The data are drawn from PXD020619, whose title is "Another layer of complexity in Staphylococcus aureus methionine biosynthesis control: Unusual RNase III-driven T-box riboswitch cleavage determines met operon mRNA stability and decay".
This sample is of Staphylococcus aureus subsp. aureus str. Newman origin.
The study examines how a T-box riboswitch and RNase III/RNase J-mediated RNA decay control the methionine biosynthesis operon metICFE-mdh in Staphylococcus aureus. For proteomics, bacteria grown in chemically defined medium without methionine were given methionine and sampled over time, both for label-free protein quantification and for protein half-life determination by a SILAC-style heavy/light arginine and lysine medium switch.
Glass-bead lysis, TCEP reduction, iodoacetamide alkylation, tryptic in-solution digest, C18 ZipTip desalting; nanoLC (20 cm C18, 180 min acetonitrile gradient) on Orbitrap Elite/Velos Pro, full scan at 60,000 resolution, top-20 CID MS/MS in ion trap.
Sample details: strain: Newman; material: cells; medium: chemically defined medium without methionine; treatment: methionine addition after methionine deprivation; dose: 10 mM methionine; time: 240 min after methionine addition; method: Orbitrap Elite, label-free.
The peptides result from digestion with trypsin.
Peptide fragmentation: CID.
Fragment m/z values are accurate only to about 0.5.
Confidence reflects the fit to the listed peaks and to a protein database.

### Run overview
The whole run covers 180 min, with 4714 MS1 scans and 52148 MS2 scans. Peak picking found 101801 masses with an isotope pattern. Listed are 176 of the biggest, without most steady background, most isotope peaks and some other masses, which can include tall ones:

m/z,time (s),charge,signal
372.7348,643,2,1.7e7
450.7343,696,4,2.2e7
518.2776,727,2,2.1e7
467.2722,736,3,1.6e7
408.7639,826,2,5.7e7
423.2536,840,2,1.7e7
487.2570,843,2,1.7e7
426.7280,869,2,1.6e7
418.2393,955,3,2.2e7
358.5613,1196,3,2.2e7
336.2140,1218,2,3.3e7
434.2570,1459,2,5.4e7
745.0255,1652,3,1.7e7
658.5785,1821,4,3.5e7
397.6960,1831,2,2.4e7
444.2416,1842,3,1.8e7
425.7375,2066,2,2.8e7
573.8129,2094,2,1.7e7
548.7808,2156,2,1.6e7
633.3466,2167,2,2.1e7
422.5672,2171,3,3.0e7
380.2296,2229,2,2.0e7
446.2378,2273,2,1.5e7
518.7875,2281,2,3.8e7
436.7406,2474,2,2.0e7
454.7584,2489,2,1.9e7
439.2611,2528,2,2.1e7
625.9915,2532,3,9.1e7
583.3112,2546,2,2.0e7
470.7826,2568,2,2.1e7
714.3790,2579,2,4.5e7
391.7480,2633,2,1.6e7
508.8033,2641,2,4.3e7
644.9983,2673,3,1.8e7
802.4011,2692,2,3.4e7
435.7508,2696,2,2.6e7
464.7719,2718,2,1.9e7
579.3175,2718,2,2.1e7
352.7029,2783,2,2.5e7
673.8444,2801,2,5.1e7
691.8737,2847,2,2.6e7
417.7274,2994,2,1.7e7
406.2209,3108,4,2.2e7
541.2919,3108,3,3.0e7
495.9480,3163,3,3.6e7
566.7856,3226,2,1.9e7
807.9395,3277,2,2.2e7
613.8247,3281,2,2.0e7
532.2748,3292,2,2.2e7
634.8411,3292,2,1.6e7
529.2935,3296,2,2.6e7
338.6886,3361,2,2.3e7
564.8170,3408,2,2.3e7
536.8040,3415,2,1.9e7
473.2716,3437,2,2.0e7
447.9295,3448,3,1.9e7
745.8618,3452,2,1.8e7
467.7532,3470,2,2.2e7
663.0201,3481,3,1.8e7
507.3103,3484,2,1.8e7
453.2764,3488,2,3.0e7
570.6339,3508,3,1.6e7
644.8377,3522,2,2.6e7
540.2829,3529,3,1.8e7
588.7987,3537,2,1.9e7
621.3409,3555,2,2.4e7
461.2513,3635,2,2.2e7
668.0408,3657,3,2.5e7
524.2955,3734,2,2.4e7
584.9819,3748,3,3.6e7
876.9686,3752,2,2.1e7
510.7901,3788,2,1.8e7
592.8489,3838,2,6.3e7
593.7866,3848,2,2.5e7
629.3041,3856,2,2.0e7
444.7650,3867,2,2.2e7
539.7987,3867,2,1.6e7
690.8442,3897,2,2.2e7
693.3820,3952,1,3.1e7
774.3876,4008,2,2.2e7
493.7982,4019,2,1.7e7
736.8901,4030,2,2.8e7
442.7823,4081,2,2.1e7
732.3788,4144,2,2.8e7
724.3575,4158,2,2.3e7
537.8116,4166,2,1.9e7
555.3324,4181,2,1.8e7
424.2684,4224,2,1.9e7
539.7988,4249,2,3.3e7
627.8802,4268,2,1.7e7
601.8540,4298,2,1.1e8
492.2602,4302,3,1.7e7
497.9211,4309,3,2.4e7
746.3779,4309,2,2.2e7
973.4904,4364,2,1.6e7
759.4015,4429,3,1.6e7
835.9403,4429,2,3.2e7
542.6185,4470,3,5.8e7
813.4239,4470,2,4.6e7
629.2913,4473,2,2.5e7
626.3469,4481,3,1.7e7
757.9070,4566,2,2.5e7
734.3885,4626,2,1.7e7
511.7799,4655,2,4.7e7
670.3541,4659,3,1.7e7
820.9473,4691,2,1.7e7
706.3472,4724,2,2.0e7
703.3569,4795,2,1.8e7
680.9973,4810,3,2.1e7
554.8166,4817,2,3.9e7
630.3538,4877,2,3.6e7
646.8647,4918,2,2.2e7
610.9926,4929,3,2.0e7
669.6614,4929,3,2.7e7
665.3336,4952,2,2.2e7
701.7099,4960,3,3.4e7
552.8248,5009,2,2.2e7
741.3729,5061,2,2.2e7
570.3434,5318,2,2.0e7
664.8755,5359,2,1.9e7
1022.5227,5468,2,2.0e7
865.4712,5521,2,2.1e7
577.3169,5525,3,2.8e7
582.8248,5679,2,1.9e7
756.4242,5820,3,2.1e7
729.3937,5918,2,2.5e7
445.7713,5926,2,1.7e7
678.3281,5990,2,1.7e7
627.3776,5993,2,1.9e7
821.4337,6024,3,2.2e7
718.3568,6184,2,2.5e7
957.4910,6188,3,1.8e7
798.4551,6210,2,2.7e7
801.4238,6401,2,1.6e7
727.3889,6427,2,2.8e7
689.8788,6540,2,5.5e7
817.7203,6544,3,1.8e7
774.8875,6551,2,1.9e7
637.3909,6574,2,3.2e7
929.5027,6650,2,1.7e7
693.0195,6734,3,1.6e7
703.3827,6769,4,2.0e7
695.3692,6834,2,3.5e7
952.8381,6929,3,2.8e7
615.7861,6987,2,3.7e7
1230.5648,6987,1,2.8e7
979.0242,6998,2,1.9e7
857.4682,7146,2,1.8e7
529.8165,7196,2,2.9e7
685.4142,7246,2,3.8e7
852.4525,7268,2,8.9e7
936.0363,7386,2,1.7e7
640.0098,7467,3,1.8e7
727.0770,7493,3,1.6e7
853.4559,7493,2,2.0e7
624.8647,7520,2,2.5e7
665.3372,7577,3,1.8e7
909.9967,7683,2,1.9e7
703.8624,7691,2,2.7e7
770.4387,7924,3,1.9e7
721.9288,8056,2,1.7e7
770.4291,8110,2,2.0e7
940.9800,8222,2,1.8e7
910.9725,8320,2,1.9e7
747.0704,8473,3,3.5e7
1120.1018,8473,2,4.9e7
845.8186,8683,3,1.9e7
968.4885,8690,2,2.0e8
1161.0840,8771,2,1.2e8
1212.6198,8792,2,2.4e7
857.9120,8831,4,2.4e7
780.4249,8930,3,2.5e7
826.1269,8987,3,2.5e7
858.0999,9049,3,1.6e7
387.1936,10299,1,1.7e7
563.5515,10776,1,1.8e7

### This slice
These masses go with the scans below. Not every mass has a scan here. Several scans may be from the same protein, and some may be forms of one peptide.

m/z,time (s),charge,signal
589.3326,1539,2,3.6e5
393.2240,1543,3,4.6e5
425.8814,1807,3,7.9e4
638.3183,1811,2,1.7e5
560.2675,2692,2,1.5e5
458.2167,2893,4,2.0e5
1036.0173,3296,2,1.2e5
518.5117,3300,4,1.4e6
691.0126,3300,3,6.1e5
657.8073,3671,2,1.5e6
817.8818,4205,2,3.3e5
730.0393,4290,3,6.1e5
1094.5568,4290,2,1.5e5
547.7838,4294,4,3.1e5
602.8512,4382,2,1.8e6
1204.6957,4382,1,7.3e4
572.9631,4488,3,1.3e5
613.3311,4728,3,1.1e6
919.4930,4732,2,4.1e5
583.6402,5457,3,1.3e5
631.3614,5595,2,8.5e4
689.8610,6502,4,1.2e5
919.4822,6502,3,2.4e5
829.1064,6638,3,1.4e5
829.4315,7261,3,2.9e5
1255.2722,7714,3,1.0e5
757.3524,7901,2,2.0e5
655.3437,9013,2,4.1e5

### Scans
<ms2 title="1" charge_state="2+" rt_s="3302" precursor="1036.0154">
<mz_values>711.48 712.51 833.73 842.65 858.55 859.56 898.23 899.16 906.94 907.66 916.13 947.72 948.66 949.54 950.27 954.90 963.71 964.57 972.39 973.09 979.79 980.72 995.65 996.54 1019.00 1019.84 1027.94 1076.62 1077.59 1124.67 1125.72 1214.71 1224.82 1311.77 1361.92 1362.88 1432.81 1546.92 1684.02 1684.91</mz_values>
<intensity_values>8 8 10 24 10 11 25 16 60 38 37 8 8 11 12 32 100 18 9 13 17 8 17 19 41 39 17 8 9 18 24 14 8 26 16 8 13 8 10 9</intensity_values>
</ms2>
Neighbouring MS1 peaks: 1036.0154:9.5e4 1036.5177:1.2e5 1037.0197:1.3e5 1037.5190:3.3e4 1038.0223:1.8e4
Ions assigned:
y6	711.48
y7	858.55
b8	947.72
y16++	979.79
y8	995.65
b9	1076.62
y9	1124.67
Top hit: LKFENESVEHFANHEIK [45%]; else LKFENESVEHFANHELK [45%]
The I/L forms fit the peaks equally well.

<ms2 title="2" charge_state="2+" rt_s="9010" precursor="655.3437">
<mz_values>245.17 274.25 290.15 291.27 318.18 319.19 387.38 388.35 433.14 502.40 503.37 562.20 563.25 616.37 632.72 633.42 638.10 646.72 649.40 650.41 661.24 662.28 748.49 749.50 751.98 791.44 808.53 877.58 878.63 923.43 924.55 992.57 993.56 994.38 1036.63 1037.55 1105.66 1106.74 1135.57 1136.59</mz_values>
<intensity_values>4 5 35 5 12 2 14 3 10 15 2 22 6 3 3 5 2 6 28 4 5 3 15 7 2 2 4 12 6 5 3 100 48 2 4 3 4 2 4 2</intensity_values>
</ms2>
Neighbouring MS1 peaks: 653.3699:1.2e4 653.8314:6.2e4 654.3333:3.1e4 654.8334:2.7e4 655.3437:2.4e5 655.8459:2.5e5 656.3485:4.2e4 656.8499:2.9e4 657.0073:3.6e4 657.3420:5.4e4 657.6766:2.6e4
Ions assigned:
y2	274.25
a2	290.15
b2	318.18
y3	387.38
y3 13C	388.35
b3	433.14
y4	502.40
y4 13C	503.37
b4	562.20
b4 13C	563.25
a5	633.42
y5	649.40
y5 13C	650.41
b5	661.24
b5 13C	662.28
y6	748.49
y6 13C	749.50
b6-NH3	791.44
b6	808.53
y7	877.58
y7 13C	878.63
b7	923.43
b7 13C	924.55
y8	992.57
y8 13C	993.56
b8	1036.63
b8 13C	1037.55
y9	1105.66
y9 13C	1106.74
b9	1135.57
b9 13C	1136.59
Top hit: [+57.0215]-FIDEVFDIVR [85%]; else another sequence or form [15%]

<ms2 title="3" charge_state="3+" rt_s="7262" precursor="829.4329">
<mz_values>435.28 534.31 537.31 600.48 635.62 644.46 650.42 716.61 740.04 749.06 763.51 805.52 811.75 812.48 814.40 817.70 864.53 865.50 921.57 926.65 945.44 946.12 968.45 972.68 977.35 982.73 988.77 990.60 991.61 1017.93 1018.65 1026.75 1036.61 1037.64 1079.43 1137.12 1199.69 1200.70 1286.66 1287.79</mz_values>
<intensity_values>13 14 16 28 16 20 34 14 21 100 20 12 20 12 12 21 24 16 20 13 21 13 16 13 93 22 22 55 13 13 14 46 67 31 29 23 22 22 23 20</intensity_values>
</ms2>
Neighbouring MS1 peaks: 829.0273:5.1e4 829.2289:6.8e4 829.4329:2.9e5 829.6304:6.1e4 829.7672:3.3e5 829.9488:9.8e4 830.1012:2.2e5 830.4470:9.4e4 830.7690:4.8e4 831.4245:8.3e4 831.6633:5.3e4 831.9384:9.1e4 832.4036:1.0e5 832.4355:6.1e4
Ions assigned:
b4	435.28
b5	534.31
y4	537.31
y10++	600.48
y5	650.42
y13-H2O++	740.04
y13++	749.06
y6	763.51
y14++	805.52
y7	864.53
y7 13C	865.50
y8	921.57
y16++	926.65
b9-H2O	972.68
y17++	977.35
b9	990.60
b9 13C	991.61
y18++	1026.75
y9	1036.61
y9 13C	1037.64
y10	1199.69
b11	1200.70
y11	1286.66
Top hit: VDGYVTNKLPLSYN[+0.9840]GTIIDQFK [98%]

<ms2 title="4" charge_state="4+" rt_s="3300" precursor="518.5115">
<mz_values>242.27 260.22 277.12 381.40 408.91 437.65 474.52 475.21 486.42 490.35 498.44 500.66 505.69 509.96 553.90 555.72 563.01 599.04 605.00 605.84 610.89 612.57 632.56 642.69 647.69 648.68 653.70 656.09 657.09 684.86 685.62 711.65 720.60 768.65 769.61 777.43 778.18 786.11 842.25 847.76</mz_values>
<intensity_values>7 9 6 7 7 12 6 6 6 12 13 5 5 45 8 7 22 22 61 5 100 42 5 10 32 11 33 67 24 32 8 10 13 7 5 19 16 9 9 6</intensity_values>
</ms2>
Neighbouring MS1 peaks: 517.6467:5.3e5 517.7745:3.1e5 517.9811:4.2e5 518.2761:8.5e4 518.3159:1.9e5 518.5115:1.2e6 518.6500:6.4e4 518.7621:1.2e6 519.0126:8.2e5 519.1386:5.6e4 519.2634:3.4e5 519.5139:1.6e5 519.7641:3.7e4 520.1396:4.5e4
Ions assigned:
y2	260.22
b6++	381.40
y11+++	437.65
a4	490.35
y8++	498.44
y9-H2O++	553.90
y9++	563.01
y15+++	610.89
y10++	612.57
b16+++	642.69
y16+++	653.70
y11++	656.09
y12++	720.60
y13++	777.43
b14++ or y14++	842.25
Top hit: LKFENESVEHFANHEIK [50%]; else LKFENESVEHFANHELK [50%]
The I/L forms fit the peaks equally well.

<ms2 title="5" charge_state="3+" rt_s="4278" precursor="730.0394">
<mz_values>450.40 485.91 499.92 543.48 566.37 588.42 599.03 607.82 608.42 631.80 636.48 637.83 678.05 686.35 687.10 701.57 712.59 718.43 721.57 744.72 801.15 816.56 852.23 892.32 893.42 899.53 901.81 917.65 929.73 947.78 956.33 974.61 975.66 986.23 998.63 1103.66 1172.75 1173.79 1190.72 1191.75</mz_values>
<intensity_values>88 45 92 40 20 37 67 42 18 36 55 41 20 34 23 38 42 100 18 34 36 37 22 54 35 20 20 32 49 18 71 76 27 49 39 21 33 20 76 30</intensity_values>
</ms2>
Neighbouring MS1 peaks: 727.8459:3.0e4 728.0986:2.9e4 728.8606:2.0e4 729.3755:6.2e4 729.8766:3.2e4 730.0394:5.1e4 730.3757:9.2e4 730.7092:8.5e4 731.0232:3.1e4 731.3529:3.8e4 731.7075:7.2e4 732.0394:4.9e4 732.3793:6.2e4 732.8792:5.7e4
Ions assigned:
b7++	450.40
b8++	499.92
y6	588.42
b10++	607.82
b11++	636.48
y18+++	637.83
b12-H2O++	678.05
y7	701.57
b13++	744.72
b14++	801.15
y8	816.56
y16++	852.23
b7 or y9-H2O	899.53
y9	917.65
b17++	929.73
y18++	956.33
y10	974.61
y10 13C	975.66
b18++	986.23
b8	998.63
y11	1103.66
y12	1190.72
y12 13C	1191.75
Top hit: NYHALHYVSEGTDLTVGLAK [99%]

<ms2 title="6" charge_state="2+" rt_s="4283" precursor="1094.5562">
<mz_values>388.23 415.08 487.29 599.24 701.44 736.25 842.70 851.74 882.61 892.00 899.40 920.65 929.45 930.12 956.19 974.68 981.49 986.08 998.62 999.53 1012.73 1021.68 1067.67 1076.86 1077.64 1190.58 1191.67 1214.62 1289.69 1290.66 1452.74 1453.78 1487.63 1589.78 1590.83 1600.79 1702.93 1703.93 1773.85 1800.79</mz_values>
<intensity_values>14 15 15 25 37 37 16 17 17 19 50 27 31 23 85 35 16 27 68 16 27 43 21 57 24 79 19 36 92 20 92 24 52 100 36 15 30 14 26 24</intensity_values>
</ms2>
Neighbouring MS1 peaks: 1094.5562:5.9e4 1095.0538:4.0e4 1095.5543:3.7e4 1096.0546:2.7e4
Same neutral mass as scan 5, in a different charge state and at about the same time. Shared peaks include scan 5's b8, b17++, b18++, y7, y10, y12 and y18++.
Ions assigned:
y4	388.23
b3	415.08
y5	487.29
b5	599.24
y7	701.44
b6	736.25
b7	899.40
b17++	929.45
y18++	956.19
y10	974.68
b8-NH3	981.49
b18++	986.08
b8	998.62
b8 13C	999.53
b19++	1021.68
y12	1190.58
y12 13C	1191.67
b10	1214.62
y13	1289.69
y13 13C	1290.66
y14	1452.74
y14 13C	1453.78
b13	1487.63
y15	1589.78
y15 13C	1590.83
b14	1600.79
y16	1702.93
y16 13C	1703.93
y17	1773.85
b16	1800.79
Top hit: NYHALHYVSEGTDLTVGLAK [99%]

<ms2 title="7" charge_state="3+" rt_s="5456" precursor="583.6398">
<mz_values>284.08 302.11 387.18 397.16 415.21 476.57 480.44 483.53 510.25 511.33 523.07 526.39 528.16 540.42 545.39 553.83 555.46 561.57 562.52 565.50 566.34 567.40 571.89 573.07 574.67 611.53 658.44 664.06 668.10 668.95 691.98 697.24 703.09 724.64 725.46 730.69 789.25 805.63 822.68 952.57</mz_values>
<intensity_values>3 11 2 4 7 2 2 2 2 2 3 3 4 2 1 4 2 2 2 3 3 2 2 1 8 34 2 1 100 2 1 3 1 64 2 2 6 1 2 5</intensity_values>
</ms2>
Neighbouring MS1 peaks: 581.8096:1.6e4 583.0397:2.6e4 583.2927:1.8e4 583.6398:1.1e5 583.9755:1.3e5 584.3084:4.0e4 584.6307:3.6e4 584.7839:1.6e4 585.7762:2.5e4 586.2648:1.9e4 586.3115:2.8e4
Ions assigned:
b3-H2O	284.08
b3	302.11
b4-H2O	397.16
b4	415.21
y10++	480.44
y14+++	483.53
b5-H2O	510.25
b5	528.16
y11++	553.83
y12++	611.53
y13++	668.10
y14++	724.64
y15++	789.25
Top hit: DGEIIDFSAGKGEAVLK [90%]

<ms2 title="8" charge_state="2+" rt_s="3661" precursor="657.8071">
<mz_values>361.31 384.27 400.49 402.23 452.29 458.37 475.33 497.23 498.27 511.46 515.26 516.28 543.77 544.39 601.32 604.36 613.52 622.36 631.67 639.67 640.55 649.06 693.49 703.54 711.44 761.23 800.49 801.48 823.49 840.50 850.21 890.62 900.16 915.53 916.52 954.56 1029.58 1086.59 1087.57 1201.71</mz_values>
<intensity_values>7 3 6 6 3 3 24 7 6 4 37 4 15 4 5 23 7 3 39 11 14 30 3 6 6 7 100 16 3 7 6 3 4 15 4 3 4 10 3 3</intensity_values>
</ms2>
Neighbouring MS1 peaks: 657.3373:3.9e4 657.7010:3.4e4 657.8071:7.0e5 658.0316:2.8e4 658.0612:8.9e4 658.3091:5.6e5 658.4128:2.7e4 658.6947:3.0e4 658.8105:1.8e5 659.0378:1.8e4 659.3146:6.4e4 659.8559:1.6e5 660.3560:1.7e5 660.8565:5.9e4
Ions assigned:
y2	361.31
y3	475.33
b5-H2O	497.23
b5	515.26
b5 13C	516.28
y9++	543.77
y10++	601.32
y4	604.36
parent-H2O++	649.06
b7-H2O	693.49
y5	703.54
b7	711.44
y6	800.49
y6 13C	801.48
b8-NH3	823.49
b8	840.50
y7	915.53
y7 13C	916.52
b9	954.56
y8	1029.58
y9	1086.59
y9 13C	1087.57
y10	1201.71
Top hit: IDGNDPVENWR [99%]

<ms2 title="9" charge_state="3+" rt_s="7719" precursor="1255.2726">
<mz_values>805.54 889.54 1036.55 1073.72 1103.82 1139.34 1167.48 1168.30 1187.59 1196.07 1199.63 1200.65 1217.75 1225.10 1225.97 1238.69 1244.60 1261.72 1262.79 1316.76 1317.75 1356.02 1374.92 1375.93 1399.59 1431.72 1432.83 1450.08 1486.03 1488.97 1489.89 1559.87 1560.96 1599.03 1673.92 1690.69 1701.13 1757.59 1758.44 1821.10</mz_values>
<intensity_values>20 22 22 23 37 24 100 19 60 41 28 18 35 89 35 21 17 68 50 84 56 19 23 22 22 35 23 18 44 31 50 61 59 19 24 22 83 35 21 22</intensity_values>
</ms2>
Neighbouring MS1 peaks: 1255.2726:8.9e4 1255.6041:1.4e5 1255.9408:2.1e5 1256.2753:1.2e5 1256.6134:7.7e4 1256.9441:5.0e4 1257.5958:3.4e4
Ions assigned:
y7	805.54
b9-H2O	1036.55
y20++	1139.34
y21++	1167.48
b10-H2O	1199.63
b10	1217.75
y22++	1225.10
y11-NH3	1244.60
y11	1261.72
y11 13C	1262.79
b11	1316.76
b11 13C	1317.75
y24++	1356.02
y12	1374.92
y12 13C	1375.93
y25++	1399.59
y26++	1450.08
y13	1489.89
y15	1673.92
y16	1821.10
Top hit: NHIWEDATSYVNGKEQAFIAN[+0.9840]IPTEEVFTAPDR [45%]; else NHIWEDATSYVN[+0.9840]GKEQAFIANIPTEEVFTAPDR [35%]; else NHIWEDATSYVNGKEQ[+0.9840]AFIANIPTEEVFTAPDR [5%]; else another sequence or form [15%]
Same sequence; the site is what is uncertain.

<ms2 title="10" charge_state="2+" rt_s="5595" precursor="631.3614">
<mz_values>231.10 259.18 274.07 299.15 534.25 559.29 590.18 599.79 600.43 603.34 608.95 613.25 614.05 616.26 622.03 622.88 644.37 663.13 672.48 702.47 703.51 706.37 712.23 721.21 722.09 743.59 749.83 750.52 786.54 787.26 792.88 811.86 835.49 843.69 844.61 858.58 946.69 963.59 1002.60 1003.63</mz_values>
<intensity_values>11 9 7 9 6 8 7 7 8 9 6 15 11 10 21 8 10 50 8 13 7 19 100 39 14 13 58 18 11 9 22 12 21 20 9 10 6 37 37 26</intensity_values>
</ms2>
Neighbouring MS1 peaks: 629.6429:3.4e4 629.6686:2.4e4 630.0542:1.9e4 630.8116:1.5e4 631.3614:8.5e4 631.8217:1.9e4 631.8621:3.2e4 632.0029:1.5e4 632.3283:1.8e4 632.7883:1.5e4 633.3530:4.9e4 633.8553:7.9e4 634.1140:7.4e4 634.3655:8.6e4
Ions assigned: -
Top hit: not identified

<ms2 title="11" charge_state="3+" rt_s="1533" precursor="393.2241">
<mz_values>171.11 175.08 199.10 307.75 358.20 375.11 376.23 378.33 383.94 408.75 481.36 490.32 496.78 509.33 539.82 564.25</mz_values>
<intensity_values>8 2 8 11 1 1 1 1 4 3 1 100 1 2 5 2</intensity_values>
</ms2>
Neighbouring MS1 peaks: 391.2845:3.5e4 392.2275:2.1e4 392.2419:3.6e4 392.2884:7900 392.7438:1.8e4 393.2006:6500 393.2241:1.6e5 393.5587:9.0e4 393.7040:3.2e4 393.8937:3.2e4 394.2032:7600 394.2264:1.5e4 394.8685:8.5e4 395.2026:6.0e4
Ions assigned:
a2	171.11
b2	199.10
y5++	307.75
y7++	408.75
y8++	490.32
y9++	539.82
b5	564.25
Top hit: VVYSDPTLKR [99%]

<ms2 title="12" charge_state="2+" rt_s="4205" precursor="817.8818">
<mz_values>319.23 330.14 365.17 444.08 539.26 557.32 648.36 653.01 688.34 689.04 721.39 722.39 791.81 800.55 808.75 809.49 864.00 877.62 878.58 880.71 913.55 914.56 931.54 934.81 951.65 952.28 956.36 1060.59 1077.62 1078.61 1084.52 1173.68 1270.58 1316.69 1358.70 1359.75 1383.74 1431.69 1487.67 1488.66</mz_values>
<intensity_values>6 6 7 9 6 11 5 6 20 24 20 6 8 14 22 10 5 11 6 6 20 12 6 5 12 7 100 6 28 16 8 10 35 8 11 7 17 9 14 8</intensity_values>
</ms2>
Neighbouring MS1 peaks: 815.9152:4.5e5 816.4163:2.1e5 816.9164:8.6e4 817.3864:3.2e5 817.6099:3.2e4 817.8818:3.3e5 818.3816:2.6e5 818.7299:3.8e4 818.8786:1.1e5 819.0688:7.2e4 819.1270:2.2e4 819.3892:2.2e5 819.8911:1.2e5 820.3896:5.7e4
Ions assigned:
y3	319.23
b3	365.17
parent-H2O++	808.75
y10	1084.52
y11	1270.58
b11	1316.69
y12	1383.74
b12	1431.69
b13	1488.66
Top hit: NHIWEDATSYVN[+0.9840]GK [65%]; else another sequence or form [35%]

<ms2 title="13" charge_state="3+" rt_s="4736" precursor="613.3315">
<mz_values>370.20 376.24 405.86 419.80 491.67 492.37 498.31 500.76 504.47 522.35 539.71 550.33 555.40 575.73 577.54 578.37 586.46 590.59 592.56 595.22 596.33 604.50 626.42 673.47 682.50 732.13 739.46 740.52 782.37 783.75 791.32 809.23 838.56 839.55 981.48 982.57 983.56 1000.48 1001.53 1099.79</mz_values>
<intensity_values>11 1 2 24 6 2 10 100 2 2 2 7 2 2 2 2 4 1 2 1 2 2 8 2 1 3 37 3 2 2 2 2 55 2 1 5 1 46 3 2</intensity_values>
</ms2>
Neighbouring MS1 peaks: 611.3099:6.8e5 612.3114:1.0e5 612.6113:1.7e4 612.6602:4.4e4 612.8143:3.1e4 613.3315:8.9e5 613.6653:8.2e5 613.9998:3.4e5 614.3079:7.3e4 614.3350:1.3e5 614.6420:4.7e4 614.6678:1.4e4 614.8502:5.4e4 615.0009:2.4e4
Ions assigned:
b7++	370.20
b8++	419.80
y9++	500.76
y10++	550.33
y5	586.46
b6	626.42
b14++	732.13
b7	739.46
b7 13C	740.52
b8	838.56
b8 13C	839.55
y9-H2O	982.57
y9-H2O 13C	983.56
y9	1000.48
y9 13C	1001.53
y10	1099.79
Top hit: RLGEVALVPDDSPISNR [90%]

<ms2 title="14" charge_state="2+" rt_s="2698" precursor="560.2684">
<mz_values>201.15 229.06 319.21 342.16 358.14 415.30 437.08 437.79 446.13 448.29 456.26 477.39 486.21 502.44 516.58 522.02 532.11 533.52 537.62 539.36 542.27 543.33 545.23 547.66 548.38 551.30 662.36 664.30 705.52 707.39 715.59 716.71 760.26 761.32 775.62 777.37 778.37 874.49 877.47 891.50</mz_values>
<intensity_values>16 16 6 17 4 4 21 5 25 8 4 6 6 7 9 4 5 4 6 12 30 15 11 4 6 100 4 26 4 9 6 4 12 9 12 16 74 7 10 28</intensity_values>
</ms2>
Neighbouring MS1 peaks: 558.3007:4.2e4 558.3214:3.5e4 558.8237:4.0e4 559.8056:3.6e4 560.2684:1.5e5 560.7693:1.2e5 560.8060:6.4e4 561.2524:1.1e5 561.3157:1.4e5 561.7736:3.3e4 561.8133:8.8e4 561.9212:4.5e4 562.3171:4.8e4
Ions assigned:
a2	201.15
b2	229.06
y3	319.21
b3	342.16
y8++	446.13
y4	448.29
b4	456.26
b5-H2O	539.36
y5-H2O	545.23
parent-H2O++	551.30
y6	664.30
y7-H2O	760.26
y7	778.37
y8-NH3	874.49
y8	891.50
Top hit: DLINTDEGSR [99%]

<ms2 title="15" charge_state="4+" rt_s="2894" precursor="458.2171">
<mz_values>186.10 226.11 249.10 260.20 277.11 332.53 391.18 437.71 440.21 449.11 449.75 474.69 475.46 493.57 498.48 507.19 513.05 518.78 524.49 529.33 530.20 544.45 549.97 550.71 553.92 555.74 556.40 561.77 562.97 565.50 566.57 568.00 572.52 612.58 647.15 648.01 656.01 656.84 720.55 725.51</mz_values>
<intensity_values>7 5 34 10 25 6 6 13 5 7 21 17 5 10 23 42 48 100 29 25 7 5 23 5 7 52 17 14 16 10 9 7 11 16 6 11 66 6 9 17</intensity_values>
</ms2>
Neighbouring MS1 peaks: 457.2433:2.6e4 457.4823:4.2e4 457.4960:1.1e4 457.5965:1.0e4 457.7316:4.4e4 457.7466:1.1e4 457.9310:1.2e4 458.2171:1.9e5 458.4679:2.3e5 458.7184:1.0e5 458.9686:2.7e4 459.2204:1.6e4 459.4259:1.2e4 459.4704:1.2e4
Ions assigned:
a2	249.10
y2	260.20
b2	277.11
b3	391.18
y11+++	437.71
y8++	498.48
y13+++	518.78
b13+++	524.49
y9-H2O++	553.92
y14+++	561.77
y9++	562.97
y10++	612.58
y11++	656.01
y12++	720.55
Top hit: FENESVEHFANHEIK [50%]; else FENESVEHFANHELK [50%]
The I/L forms fit the peaks equally well.

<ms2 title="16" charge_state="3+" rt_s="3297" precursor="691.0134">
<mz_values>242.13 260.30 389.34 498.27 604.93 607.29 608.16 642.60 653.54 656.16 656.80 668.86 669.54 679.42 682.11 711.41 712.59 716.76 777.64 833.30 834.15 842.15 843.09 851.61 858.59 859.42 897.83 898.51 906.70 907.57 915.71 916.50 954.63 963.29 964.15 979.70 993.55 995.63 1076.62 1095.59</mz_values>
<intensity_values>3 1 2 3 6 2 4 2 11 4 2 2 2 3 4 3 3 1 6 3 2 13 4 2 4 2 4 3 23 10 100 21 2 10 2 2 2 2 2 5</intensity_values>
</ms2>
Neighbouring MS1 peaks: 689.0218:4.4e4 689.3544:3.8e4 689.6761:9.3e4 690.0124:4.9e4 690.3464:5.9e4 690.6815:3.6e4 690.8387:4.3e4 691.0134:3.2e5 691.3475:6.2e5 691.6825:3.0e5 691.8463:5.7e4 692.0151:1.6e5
Ions assigned:
y8++	498.27
b10++	607.29
y16+++	653.54
y11++	656.16
y6	711.41
y13++	777.64
y14++ or b14++	842.15
y7	858.59
y7 13C	859.42
b15++ or y15-H2O++	906.70
y15++	915.71
b16++	963.29
y8	995.63
b9	1076.62
Top hit: LKFENESVEHFANHEIK [50%]; else LKFENESVEHFANHELK [50%]
The I/L forms fit the peaks equally well.

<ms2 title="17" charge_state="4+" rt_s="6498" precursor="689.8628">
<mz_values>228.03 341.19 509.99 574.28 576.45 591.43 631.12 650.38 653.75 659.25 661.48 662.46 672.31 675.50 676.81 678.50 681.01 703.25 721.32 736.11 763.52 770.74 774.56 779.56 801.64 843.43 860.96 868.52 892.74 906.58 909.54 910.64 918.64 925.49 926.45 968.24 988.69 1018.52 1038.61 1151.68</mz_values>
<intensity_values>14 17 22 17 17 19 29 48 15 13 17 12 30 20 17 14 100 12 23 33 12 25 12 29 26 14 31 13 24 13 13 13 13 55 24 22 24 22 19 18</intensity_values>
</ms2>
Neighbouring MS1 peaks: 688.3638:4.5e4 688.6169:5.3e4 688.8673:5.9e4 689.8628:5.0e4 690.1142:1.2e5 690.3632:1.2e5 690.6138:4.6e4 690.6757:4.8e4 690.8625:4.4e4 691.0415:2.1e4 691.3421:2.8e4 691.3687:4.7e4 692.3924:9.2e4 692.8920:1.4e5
Ions assigned:
b11++	631.12
y5	650.38
b19+++	703.25
b13++	736.11
y6	763.52
b14++	779.56
b15++	860.96
b16-H2O++	909.54
b16++	918.64
y17-H2O++	968.24
b18-H2O++	988.69
y9-H2O	1018.52
Top hit: NRVDGYVTNKLPLSYN[+0.9840]GTIIDQFK [85%]; else another sequence or form [15%]

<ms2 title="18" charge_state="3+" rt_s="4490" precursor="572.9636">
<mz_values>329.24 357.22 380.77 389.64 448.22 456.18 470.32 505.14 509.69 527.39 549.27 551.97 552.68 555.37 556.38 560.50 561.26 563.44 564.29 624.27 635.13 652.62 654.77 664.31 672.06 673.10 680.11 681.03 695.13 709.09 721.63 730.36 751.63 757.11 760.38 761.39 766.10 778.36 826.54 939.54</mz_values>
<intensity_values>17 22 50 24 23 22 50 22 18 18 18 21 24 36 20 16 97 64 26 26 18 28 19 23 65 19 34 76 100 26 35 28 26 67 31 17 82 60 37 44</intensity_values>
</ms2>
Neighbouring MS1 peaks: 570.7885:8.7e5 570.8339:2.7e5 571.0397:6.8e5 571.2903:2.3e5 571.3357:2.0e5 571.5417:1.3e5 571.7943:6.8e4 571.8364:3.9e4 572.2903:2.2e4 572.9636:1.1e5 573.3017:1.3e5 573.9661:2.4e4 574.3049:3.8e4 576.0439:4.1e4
Compared with scan 14, this peptide measures about 597.35 Da heavier. The peaks in common include that scan's y4, y6 and y7. Moved by the same mass: that scan's b2 to 826.54 (b8 here), b3 to 939.54 (b9 here).
Ions assigned:
a4	329.24
b4	357.22
y4	448.22
b5 or b9++	470.32
b10++	527.39
y10++	560.50
y5	563.44
y5 13C	564.29
y11++	624.27
y6	664.31
y12++	681.03
y13++	730.36
y14++	766.10
y7	778.36
b8	826.54
b9	939.54
Top hit: GEAVLKDLINTDEGSR [99%]

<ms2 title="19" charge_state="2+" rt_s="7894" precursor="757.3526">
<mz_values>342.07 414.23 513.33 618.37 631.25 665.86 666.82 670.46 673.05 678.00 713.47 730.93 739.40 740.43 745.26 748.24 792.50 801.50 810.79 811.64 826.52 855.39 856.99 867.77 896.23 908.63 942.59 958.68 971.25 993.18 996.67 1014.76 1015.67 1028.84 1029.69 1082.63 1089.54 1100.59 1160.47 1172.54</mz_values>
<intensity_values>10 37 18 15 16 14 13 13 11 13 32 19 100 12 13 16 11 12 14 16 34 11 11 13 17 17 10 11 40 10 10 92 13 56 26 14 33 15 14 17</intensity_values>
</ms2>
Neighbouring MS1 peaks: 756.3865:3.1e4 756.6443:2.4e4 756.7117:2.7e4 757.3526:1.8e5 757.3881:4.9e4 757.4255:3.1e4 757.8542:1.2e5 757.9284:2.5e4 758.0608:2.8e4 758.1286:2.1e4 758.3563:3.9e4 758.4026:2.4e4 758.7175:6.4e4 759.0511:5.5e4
Ions assigned:
b5	618.37
parent-H2O++	748.24
b9	1089.54
b10	1160.47
y10	1172.54
Top hit: ELVFENGNWASTF [90%]

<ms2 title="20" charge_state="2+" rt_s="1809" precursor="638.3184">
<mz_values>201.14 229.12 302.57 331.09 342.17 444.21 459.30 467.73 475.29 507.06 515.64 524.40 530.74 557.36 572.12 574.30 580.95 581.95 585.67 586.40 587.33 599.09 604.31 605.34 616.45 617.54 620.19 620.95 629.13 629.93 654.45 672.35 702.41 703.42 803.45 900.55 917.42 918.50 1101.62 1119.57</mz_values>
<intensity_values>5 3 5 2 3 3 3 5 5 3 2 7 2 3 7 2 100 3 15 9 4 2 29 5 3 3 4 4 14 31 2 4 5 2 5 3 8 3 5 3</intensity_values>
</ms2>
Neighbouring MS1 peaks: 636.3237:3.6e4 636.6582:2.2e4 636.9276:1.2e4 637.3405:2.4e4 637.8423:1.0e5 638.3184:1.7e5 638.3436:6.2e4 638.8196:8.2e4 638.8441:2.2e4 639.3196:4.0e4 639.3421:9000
Relative to scan 14, the neutral mass is about 156.10 Da heavier. Shared peaks include scan 14's b2 and b3. Moved by the same mass, divided by the ion's charge: that scan's y3 to 475.29 (y4 here), y4 to 604.31 (y5 here), y8++ to 524.40 (y9++ here).
Ions assigned:
a2	201.14
b2	229.12
y2	331.09
b3	342.17
y8++	467.73
y4	475.29
y9++	524.40
b5	557.36
y10++	580.95
y5-H2O	586.40
y5	604.31
y5 13C	605.34
parent-H2O++	629.13
b6-H2O	654.45
b6	672.35
y6-NH3	702.41
y6-NH3 13C	703.42
y7-NH3	803.45
b10	1101.62
Top hit: DLINTDEGSRR [99%]

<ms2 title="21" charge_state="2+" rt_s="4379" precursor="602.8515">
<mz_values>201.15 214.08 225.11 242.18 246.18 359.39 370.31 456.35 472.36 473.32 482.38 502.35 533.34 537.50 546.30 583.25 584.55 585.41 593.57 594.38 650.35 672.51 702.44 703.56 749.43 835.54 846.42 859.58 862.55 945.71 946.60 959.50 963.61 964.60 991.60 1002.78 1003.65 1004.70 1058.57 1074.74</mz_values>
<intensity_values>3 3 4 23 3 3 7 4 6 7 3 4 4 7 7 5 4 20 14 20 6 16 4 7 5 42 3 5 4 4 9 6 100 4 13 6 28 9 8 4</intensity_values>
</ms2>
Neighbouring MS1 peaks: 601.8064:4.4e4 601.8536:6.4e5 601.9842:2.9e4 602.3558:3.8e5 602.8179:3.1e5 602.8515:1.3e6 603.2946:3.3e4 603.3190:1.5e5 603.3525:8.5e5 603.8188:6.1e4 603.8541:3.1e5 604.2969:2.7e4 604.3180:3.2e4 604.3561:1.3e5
Ions assigned:
b2-NH3	225.11
b2	242.18
y2	246.18
y3	359.39
b3	370.31
y4	472.36
y8-H2O++	473.32
y8++	482.38
b4	533.34
y9++	546.30
y6	672.51
y7	835.54
b7	846.42
y8-H2O	945.71
y8-NH3	946.60
b8	959.50
y8	963.61
y8 13C	964.60
b9	1058.57
Top hit: LQQYAELLVK [99%]

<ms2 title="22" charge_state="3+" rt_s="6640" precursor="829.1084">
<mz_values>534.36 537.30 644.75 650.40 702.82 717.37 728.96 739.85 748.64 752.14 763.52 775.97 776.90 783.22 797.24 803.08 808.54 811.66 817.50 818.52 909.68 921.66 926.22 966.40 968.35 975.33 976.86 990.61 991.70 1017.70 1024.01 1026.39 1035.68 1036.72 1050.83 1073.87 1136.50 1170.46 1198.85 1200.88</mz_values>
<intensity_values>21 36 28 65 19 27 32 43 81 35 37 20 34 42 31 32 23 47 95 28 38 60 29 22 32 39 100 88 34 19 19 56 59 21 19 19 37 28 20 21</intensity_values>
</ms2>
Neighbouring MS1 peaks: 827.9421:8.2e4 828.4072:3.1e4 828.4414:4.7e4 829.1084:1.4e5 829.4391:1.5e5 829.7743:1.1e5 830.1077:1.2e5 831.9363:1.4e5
Relative to scan 3, this peptide measures about 0.97 Da lighter. The peaks in common include scan 3's y4, y5, y6, y8, y13++, y16++, y17++ and y18++.
Ions assigned:
b5	534.36
y4	537.30
b12++	644.75
y5	650.40
y13++	748.64
y6	763.52
b14++	783.22
b15++	811.66
y8	921.66
y16++	926.22
b18++	975.33
y17++	976.86
b9	990.61
b9 13C	991.70
y18++	1026.39
y9	1035.68
y9 13C	1036.72
y20++	1136.50
b21++	1170.46
y10	1198.85
b11	1200.88
Top hit: VDGYVTNKLPLSYNGTIIDQFK [99%]

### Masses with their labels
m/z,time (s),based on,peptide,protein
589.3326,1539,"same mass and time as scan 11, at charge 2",VVYSDPTLKR,pepS
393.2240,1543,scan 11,VVYSDPTLKR,pepS
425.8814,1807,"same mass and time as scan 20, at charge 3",DLINTDEGSRR,pepS
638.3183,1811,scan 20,DLINTDEGSRR,pepS
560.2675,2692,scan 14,DLINTDEGSR,pepS
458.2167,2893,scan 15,FENESVEHFANHEIK (I or L uncertain),pepS
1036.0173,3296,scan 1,LKFENESVEHFANHEIK (I or L uncertain),pepS
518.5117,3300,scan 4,LKFENESVEHFANHEIK (I or L uncertain),pepS
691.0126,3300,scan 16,LKFENESVEHFANHEIK (I or L uncertain),pepS
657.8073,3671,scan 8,IDGNDPVENWR,pepS
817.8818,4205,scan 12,NHIWEDATSYVN[+0.9840]GK (uncertain),"pepS, if the peptide is right"
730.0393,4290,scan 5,NYHALHYVSEGTDLTVGLAK,pepS
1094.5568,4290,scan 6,NYHALHYVSEGTDLTVGLAK,pepS
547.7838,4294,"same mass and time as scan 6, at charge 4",NYHALHYVSEGTDLTVGLAK,pepS
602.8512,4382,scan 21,LQQYAELLVK,pepS
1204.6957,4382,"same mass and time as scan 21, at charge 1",LQQYAELLVK,pepS
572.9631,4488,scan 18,GEAVLKDLINTDEGSR,pepS
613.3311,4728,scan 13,RLGEVALVPDDSPISNR,pepS
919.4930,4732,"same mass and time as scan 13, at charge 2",RLGEVALVPDDSPISNR,pepS
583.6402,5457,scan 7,DGEIIDFSAGKGEAVLK,pepS
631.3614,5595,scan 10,unassigned,-
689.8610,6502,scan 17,NRVDGYVTNKLPLSYN[+0.9840]GTIIDQFK,pepS
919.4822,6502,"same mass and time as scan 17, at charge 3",NRVDGYVTNKLPLSYN[+0.9840]GTIIDQFK,pepS
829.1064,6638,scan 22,VDGYVTNKLPLSYNGTIIDQFK,pepS
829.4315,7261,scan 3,VDGYVTNKLPLSYN[+0.9840]GTIIDQFK,pepS
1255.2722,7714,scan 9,NHIWEDATSYVNGKEQAFIAN[+0.9840]IPTEEVFTAPDR (site uncertain),pepS
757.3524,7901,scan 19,ELVFENGNWASTF,pepS
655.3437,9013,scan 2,[+57.0215]-FIDEVFDIVR,pepS

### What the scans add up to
- Scans 1, 2, 3, 4, 5, 6, 7, 8, 9, 11, 13, 14, 15, 16, 17, 18, 19, 20, 21 and 22: 16 peptides of Aminopeptidase PepS (pepS, A0A0H3K9D2). These scans cover residues 11-20, 60-86, 174-194, 211-287, 292-335 and 406-418 of its 418 residues. Scan 12 may belong here too.